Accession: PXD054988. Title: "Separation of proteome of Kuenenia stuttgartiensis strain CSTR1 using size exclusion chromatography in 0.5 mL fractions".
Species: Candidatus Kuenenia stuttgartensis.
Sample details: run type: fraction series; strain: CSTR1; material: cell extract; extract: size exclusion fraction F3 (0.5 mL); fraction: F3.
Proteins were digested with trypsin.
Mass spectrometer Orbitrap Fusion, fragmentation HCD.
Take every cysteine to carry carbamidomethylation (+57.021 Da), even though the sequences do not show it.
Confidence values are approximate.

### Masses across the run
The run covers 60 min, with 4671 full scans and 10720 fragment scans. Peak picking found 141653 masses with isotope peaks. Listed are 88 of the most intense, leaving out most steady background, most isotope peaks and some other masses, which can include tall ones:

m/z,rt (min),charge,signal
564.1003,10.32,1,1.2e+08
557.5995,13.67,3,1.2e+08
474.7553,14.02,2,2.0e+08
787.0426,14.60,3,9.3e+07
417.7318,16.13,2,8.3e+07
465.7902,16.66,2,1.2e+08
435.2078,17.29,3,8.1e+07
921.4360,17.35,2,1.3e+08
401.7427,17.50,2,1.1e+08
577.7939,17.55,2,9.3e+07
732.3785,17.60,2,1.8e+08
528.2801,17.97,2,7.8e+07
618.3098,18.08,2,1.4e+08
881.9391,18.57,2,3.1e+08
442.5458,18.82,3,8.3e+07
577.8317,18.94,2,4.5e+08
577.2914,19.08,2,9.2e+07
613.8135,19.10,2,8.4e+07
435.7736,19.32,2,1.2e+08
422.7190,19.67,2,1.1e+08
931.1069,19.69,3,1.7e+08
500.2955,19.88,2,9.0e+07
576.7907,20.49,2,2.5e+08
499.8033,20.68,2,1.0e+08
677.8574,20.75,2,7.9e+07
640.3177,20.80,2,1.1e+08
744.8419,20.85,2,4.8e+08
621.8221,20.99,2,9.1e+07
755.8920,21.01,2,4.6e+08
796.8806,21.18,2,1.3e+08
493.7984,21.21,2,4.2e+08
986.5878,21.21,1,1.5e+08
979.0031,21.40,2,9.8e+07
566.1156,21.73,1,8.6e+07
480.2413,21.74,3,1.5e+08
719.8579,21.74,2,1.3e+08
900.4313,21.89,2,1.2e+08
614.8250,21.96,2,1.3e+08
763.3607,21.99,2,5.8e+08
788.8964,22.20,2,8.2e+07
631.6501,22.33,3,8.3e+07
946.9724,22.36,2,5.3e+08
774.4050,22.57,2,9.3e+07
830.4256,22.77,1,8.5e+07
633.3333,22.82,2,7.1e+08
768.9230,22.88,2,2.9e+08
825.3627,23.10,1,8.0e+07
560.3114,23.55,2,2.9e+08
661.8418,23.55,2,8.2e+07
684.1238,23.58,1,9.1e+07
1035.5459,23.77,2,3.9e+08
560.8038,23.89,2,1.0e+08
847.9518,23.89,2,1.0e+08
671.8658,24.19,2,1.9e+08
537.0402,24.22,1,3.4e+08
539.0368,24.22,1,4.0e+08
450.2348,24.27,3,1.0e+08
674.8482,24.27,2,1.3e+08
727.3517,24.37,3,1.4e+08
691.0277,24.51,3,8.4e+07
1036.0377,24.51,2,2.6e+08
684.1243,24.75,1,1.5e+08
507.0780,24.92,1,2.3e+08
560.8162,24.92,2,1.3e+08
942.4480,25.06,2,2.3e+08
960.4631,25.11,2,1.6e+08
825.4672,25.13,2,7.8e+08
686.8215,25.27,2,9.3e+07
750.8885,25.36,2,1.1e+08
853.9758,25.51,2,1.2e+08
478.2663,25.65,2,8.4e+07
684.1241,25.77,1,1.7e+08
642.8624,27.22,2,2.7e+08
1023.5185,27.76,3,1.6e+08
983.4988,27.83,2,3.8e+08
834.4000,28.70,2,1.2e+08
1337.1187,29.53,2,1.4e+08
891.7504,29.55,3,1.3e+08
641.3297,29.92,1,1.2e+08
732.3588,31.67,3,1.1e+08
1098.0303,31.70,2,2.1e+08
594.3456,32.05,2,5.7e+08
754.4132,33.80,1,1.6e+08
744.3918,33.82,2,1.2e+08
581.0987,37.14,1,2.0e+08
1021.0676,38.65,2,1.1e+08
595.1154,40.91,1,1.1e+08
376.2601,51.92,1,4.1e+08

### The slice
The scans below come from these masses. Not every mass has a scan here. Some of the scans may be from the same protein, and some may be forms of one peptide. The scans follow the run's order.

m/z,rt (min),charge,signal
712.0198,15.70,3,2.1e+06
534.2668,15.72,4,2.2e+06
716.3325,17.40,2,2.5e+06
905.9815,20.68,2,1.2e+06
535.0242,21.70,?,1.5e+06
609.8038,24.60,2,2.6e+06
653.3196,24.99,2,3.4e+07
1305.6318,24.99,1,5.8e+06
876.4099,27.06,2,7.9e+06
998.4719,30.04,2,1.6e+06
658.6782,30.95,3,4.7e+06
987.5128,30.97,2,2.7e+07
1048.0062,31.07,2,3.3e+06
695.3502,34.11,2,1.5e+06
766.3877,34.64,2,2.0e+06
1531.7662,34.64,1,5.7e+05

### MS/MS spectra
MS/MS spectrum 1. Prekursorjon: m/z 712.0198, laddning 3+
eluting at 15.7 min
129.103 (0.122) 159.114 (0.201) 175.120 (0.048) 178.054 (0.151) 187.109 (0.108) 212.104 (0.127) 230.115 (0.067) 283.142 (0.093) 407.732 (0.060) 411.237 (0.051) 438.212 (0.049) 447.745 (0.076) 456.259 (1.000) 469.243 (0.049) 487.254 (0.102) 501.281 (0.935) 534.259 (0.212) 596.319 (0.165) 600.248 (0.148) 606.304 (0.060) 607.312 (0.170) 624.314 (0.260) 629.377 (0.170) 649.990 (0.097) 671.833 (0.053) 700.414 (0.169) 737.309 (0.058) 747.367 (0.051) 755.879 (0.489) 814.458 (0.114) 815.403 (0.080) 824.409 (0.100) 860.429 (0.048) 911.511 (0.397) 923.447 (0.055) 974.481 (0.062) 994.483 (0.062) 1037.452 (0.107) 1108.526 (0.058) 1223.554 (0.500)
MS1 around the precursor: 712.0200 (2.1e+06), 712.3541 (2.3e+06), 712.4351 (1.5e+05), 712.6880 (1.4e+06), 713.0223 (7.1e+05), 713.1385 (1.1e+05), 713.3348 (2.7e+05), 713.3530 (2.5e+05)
Peak assignments:
ion	m/z
y9^2	456.26
y5	501.28
b12	1223.55
y15^2	755.88
y9	911.51
b6	624.31
a2	159.11
y6	629.38
y7	700.41
a6	596.32
internal PAMAND	600.25
internal PN	212.10
y8	814.46
b2	187.11
b5	487.25
y16^2	824.41
y19^3	649.99
internal PNA	283.14
y16-H2O^2	815.40
y9-NH3^2	447.75
internal TQ	230.12
b10	994.48
y19^2	974.48
y8^2	407.73
b11	1108.53
b9	923.45
y13^2	671.83
internal PNAK	411.24
y15-NH3^2	747.37
internal TQAH	438.21
b5-H2O	469.24
y1	175.12
Sequence: SVTQAHPAMANDPNAKPTGAR
Chance of being right: 99%
Source protein: Uncharacterized protein (kuste3558, Q1Q2S9, Kuenenia stuttgartiensis)

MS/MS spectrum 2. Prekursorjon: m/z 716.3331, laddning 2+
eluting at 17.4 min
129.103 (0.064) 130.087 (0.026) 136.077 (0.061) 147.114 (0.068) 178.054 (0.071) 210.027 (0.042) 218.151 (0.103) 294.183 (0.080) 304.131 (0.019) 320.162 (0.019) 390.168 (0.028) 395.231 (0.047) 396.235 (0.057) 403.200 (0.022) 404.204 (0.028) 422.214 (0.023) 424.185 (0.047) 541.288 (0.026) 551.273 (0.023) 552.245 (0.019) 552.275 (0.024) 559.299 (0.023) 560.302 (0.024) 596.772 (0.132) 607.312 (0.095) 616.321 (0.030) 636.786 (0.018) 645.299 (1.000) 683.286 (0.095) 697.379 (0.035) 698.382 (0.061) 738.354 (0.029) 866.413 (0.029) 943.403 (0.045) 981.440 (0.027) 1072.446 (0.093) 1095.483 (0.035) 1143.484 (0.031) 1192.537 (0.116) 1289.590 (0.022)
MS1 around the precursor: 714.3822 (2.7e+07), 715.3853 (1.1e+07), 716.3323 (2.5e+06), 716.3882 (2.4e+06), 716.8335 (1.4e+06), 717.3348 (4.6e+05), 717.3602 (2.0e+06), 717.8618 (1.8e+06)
Peak assignments:
ion	m/z
y11^2	645.30
y10^2	596.77
y10	1192.54
y2	218.15
internal PPNDQM	683.29
y5	607.31
y1	147.11
y1-H2O	129.10
immonium Y	136.08
internal PPND	424.19
y9	1095.48
y7	866.41
y6	738.35
internal PYE	390.17
y8	981.44
y1-NH3	130.09
y11	1289.59
internal PPNDQ	552.25
y11-NH3^2	636.79
Sequence: AAPPNDQMPYEAK
Chance of being right: 99%
Source protein: Uncharacterized protein (kuste3558, Q1Q2S9, Kuenenia stuttgartiensis)

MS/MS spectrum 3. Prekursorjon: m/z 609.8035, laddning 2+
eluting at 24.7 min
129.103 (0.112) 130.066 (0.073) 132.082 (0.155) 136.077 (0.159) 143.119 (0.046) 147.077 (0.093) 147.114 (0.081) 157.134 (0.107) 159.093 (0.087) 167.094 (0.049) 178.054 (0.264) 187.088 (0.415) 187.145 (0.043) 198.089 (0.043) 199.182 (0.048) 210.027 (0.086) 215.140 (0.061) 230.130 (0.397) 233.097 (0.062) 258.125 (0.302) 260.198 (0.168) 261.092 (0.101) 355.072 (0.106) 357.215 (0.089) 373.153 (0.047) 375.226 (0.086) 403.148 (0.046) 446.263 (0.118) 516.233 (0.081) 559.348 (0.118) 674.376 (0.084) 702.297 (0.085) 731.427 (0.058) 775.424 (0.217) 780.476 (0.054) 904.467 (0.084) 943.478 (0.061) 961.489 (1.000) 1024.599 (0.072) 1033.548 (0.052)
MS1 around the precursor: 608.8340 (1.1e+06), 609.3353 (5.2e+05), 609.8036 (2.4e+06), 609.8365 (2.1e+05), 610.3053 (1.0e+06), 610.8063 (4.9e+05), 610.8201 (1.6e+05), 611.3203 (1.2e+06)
Peak assignments:
ion	m/z
y9	961.49
a2	230.13
b2	258.13
y7	775.42
y2	260.20
y4	446.26
y5	559.35
y1-H2O	129.10
y3-H2O	357.22
immonium W	159.09
y3	375.23
y8	904.47
y6	674.38
y1	147.11
y9-H2O	943.48
internal WGE	373.15
internal GETD	403.15
Sequence: AWGETDIADLK
Chance of being right: 99%
Source protein: Uncharacterized protein (kuste3558, Q1Q2S9, Kuenenia stuttgartiensis)

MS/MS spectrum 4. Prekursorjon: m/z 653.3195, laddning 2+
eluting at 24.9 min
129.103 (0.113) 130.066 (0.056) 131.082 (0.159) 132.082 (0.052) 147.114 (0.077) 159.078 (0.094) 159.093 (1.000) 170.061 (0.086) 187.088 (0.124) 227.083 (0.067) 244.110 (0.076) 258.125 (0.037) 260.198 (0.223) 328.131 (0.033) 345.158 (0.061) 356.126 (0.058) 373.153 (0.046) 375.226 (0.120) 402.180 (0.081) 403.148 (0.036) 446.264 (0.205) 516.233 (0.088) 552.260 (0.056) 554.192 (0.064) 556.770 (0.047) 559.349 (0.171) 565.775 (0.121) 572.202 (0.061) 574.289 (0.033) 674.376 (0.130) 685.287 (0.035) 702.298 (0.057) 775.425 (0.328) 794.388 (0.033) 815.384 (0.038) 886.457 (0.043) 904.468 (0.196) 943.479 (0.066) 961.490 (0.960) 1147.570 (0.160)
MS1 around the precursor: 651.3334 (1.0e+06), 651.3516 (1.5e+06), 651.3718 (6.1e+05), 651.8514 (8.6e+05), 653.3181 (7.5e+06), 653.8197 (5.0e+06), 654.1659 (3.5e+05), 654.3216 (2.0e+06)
Relative to scan 3, this peptide measures about 87.03 Da heavier. Shared peaks include scan 3's y2, y3, y4, y5, y6, y7, y8 and y9. Shifted by that mass: that scan's b2 to 345.16 (b3 here).
Peak assignments:
ion	m/z
immonium W	159.09
y9	961.49
y7	775.43
y2	260.20
y4	446.26
y8	904.47
y5	559.35
y10	1147.57
a2	131.08
y6	674.38
y10-NH3^2	565.78
y3	375.23
y1-H2O	129.10
b2	159.08
b4	402.18
y1	147.11
internal WG	244.11
y9-H2O	943.48
b3	345.16
internal WGE	373.15
y8-H2O	886.46
internal AW	258.13
internal GETD	403.15
y10^2	574.29
Sequence: SAWGETDIADLK
Chance of being right: 99%
Source protein: Uncharacterized protein (kuste3558, Q1Q2S9, Kuenenia stuttgartiensis)

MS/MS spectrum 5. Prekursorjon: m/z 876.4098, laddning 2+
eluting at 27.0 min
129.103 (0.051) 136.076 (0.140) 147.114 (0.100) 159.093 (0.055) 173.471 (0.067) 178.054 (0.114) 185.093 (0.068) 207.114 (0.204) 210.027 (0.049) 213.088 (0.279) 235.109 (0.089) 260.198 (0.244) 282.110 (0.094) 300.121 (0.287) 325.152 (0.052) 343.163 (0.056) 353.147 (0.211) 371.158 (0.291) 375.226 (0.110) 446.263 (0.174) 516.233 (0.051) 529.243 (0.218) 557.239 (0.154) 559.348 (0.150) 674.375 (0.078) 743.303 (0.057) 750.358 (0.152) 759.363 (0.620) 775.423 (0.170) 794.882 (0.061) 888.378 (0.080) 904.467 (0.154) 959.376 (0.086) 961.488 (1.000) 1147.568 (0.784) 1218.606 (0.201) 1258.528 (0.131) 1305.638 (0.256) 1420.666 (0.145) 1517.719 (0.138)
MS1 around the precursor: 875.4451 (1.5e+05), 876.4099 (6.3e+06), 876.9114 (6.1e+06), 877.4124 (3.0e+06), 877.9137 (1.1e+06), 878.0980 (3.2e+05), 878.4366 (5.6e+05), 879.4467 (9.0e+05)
Against scan 4, this peptide measures about 446.18 Da heavier. Shared peaks include scan 4's y3, y4, y5, y6, y7, y8, y9 and y10.
Peak assignments:
ion	m/z
y9	961.49
y10	1147.57
y14^2	759.36
internal APDS	371.16
internal PDS	300.12
internal PD	213.09
y12	1305.64
y2	260.20
a2	207.11
y11	1218.61
y4	446.26
y7	775.42
y8	904.47
internal PDSAW	557.24
y14-H2O^2	750.36
y5	559.35
y13	1420.67
immonium Y	136.08
y14	1517.72
y3	375.23
y1	147.11
internal PDS-H2O	282.11
b2	235.11
y6	674.38
internal PD-CO	185.09
y15^2	794.88
immonium W	159.09
y1-H2O	129.10
Sequence: YAPDSAWGETDIADLK
Chance of being right: 99%
Source protein: Uncharacterized protein (kuste3558, Q1Q2S9, Kuenenia stuttgartiensis)

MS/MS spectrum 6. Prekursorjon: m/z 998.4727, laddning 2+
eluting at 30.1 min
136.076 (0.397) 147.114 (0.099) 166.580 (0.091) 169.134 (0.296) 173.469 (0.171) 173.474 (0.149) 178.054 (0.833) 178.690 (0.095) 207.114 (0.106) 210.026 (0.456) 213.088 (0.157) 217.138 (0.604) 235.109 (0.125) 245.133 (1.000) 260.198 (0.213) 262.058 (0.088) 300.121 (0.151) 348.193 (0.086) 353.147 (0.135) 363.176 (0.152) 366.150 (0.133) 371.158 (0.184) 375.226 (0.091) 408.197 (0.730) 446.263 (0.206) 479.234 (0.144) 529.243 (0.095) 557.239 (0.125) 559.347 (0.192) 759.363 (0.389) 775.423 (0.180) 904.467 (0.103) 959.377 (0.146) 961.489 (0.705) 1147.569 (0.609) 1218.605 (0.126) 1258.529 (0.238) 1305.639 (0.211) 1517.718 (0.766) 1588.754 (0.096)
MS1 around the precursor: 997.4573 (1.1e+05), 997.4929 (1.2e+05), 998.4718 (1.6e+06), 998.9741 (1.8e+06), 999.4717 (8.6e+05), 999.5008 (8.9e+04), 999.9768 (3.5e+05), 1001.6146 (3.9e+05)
Against scan 5, the neutral mass is about 244.13 Da heavier. Recurring here: that scan's y7, y8, y9, y10, y11, y12, y14 and y14^2. Moved by the same mass: scan 5's b2 to 479.23 (b4 here).
Peak assignments:
ion	m/z
b2	245.13
y14	1517.72
b3	408.20
y9	961.49
y10	1147.57
a2	217.14
immonium Y	136.08
y14^2	759.36
y2	260.20
y12	1305.64
y4	446.26
y5	559.35
internal APDS	371.16
y7	775.42
internal PD	213.09
internal PDS	300.12
b4	479.23
internal MYA	366.15
y11	1218.61
internal PDSAW	557.24
internal YA	235.11
internal YA-CO	207.11
y8	904.47
y1	147.11
y15	1588.75
y3	375.23
Sequence: LMYAPDSAWGETDIADLK
Chance of being right: 99%
Source protein: Uncharacterized protein (kuste3558, Q1Q2S9, Kuenenia stuttgartiensis)

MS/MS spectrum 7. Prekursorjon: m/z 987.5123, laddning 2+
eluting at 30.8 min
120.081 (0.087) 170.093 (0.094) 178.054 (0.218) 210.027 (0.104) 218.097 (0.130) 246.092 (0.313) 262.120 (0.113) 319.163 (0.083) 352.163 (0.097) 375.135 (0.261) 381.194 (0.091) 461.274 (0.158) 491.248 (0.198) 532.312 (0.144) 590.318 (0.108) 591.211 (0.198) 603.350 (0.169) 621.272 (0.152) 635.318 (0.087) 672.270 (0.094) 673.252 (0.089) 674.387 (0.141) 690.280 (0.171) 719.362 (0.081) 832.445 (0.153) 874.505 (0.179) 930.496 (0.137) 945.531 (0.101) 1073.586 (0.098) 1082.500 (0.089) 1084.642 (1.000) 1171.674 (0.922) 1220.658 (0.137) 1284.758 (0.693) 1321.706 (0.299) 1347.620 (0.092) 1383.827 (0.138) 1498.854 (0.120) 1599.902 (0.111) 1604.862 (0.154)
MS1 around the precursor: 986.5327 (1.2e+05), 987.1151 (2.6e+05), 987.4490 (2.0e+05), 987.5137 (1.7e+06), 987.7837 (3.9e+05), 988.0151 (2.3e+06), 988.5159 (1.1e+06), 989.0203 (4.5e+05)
Peak assignments:
ion	m/z
y11	1084.64
y12	1171.67
y13	1284.76
b2	246.09
b3	375.14
b5	591.21
y9	874.51
b6	690.28
y6	603.35
y4	461.27
y5	532.31
y7	674.39
y14	1383.83
y18^2	930.50
a2	218.10
y15	1498.85
y16	1599.90
b6-H2O	672.27
b6-NH3	673.25
Sequence: NMETDVLSPISLAAASQVK
Chance of being right: 99%
Source protein: Uncharacterized protein (kuste3558, Q1Q2S9, Kuenenia stuttgartiensis)

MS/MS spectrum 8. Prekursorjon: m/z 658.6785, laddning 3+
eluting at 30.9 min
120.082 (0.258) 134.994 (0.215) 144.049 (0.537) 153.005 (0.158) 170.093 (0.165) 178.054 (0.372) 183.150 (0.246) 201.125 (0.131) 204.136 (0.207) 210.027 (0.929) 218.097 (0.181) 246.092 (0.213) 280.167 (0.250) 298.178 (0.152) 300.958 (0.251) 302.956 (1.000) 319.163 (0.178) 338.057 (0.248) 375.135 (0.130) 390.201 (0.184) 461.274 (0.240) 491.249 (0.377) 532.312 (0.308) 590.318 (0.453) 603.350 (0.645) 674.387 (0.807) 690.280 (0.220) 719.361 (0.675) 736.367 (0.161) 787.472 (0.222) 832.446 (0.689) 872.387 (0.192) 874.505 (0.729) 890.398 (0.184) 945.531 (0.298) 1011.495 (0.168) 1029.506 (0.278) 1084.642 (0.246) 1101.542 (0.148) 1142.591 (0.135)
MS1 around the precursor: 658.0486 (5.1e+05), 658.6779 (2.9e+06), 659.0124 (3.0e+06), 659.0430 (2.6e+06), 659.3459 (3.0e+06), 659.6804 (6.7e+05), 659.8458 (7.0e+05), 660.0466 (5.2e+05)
The same neutral mass as scan 7, at another charge and at about the same time. Recurring here: scan 7's b3, b6, y4, y5, y6, y7, y9 and y11.
Peak assignments:
ion	m/z
y7	674.39
y9	874.51
y6	603.35
y5	532.31
internal LSP-H2O	280.17
y11	1084.64
y4	461.27
y8	787.47
b6	690.28
b2	246.09
b8-H2O	872.39
b8	890.40
a2	218.10
internal LSP	298.18
b3	375.14
Sequence: NMETDVLSPISLAAASQVK
Chance of being right: 99%
Source protein: Uncharacterized protein (kuste3558, Q1Q2S9, Kuenenia stuttgartiensis)

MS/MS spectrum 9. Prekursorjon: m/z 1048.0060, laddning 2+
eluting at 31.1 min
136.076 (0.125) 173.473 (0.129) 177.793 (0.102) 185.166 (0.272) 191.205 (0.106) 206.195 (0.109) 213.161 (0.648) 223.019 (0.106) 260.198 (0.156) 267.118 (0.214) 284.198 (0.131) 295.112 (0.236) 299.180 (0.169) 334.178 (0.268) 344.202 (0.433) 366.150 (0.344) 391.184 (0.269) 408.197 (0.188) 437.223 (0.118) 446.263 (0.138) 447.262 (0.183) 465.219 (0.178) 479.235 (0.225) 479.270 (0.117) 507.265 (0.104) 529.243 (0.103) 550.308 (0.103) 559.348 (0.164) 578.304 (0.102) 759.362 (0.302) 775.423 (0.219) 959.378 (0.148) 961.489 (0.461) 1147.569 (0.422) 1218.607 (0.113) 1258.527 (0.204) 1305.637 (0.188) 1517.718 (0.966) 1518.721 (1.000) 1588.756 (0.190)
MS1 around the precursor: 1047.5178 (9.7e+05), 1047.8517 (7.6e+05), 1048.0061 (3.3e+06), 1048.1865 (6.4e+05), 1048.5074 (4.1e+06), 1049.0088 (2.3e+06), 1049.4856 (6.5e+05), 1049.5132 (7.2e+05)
Relative to scan 6, the neutral mass is about 99.07 Da heavier. The peaks in common include that scan's y7, y9, y10, y11, y12, y14, y14^2 and y15. Moved by the same mass: scan 6's b2 to 344.20 (b3 here), b3 to 507.27 (b4 here), b4 to 578.30 (b5 here).
Peak assignments:
ion	m/z
y14 isotope	1518.72
y14	1517.72
b2	213.16
y9	961.49
b3	344.20
y10	1147.57
internal MYA	366.15
y14^2	759.36
a2	185.17
internal MY	295.11
internal LMYA	479.24
y7	775.42
internal MY-CO	267.12
y15	1588.76
y12	1305.64
internal LMY	408.20
y5	559.35
y2	260.20
y4	446.26
immonium Y	136.08
a4	479.27
y11	1218.61
b4	507.27
a5	550.31
b5	578.30
Sequence: VLMYAPDSAWGETDIADLK
Chance of being right: 99%
Source protein: Uncharacterized protein (kuste3558, Q1Q2S9, Kuenenia stuttgartiensis)

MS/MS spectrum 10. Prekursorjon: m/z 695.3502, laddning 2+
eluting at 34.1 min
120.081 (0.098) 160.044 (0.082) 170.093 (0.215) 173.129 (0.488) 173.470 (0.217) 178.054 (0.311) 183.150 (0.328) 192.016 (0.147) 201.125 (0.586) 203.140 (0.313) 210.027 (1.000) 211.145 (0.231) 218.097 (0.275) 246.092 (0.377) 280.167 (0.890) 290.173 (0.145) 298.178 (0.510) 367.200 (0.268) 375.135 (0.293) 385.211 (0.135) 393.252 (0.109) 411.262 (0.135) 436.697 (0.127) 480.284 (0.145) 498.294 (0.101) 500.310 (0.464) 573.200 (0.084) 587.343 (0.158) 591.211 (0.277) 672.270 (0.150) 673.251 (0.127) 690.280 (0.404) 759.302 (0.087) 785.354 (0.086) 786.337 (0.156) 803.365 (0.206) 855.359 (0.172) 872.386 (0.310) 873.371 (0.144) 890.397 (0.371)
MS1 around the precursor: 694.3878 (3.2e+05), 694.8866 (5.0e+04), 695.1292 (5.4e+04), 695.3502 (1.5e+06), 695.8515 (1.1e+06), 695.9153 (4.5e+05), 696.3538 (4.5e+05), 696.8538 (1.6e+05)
Against scan 7, this peptide measures about 584.32 Da lighter. The peaks in common include scan 7's b2, b3, b5 and b6. Moved by the same mass: that scan's y9 to 290.17 (y3 here), y11 to 500.31 (y5 here), y12 to 587.34 (y6 here).
Peak assignments:
ion	m/z
internal LSP-H2O	280.17
internal LS	201.13
internal LSP	298.18
internal LS-CO	173.13
y5	500.31
b6	690.28
b2	246.09
b8	890.40
internal PI-CO	183.15
y2	203.14
b8-H2O	872.39
b3	375.14
b5	591.21
a2	218.10
internal PI	211.15
b7	803.37
y6	587.34
b7-NH3	786.34
b6-H2O	672.27
y3	290.17
b8-NH3	873.37
internal SPIS	385.21
internal LSPI	411.26
b6-NH3	673.25
b7-H2O	785.35
b5-H2O	573.20
Sequence: NMETDVLSPISLA
Chance of being right: 99%
Source protein: Uncharacterized protein (kuste3558, Q1Q2S9, Kuenenia stuttgartiensis)

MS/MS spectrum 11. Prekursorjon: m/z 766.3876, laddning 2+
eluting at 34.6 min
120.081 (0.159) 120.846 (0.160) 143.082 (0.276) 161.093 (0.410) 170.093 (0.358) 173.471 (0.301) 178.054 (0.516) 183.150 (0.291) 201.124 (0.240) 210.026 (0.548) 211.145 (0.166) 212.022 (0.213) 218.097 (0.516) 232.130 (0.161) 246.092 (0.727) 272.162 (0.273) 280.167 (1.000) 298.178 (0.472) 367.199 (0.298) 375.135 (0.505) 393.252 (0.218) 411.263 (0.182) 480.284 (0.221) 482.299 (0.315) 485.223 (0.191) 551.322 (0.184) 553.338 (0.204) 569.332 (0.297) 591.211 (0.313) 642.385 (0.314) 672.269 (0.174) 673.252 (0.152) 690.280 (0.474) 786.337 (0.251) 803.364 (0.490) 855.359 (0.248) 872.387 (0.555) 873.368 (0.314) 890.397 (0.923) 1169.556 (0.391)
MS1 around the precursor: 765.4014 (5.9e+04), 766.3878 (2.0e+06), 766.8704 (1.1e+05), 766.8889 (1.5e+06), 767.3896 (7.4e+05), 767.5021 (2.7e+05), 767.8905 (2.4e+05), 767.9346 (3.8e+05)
Against scan 10, the neutral mass is about 142.07 Da heavier. Recurring here: that scan's b2, b3, b5, b6, b7 and b8. Moved by the same mass: scan 10's y5 to 642.39 (y7 here).
Peak assignments:
ion	m/z
internal LSP-H2O	280.17
b8	890.40
b2	246.09
b8-H2O	872.39
a2	218.10
b3	375.14
b7	803.36
b6	690.28
internal LSP	298.18
y2	161.09
b11-H2O	1169.56
internal PISLA	482.30
y7	642.39
b8-NH3	873.37
b5	591.21
internal PI-CO	183.15
y2-H2O	143.08
internal SLA	272.16
b7-NH3	786.34
internal LS	201.12
internal PISLAA	553.34
internal LSPI	411.26
b6-H2O	672.27
internal PI	211.15
y3	232.13
b6-NH3	673.25
Sequence: NMETDVLSPISLAAA
Chance of being right: 99%
Source protein: Uncharacterized protein (kuste3558, Q1Q2S9, Kuenenia stuttgartiensis)

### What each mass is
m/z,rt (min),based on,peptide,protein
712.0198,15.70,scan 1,SVTQAHPAMANDPNAKPTGAR,Uncharacterized protein (Q1Q2S9)
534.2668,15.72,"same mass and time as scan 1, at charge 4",SVTQAHPAMANDPNAKPTGAR,Uncharacterized protein (Q1Q2S9)
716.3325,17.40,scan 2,AAPPNDQMPYEAK,Uncharacterized protein (Q1Q2S9)
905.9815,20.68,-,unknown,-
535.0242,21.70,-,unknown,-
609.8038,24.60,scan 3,AWGETDIADLK,Uncharacterized protein (Q1Q2S9)
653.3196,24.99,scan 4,SAWGETDIADLK,Uncharacterized protein (Q1Q2S9)
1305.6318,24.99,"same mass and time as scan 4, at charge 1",SAWGETDIADLK,Uncharacterized protein (Q1Q2S9)
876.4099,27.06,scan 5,YAPDSAWGETDIADLK,Uncharacterized protein (Q1Q2S9)
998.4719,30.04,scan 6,LMYAPDSAWGETDIADLK,Uncharacterized protein (Q1Q2S9)
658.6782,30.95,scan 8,NMETDVLSPISLAAASQVK,Uncharacterized protein (Q1Q2S9)
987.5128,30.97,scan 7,NMETDVLSPISLAAASQVK,Uncharacterized protein (Q1Q2S9)
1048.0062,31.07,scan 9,VLMYAPDSAWGETDIADLK,Uncharacterized protein (Q1Q2S9)
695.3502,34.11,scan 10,NMETDVLSPISLA,Uncharacterized protein (Q1Q2S9)
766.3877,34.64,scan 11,NMETDVLSPISLAAA,Uncharacterized protein (Q1Q2S9)
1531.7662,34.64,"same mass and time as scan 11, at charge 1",NMETDVLSPISLAAA,Uncharacterized protein (Q1Q2S9)

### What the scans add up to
- Scans 1, 2, 3, 4, 5, 6, 7, 8, 9, 10 and 11: 10 peptides of Uncharacterized protein (kuste3558, Q1Q2S9, Kuenenia stuttgartiensis). These scans cover residues 403-434, 441-459 and 464-484 of its 569 residues.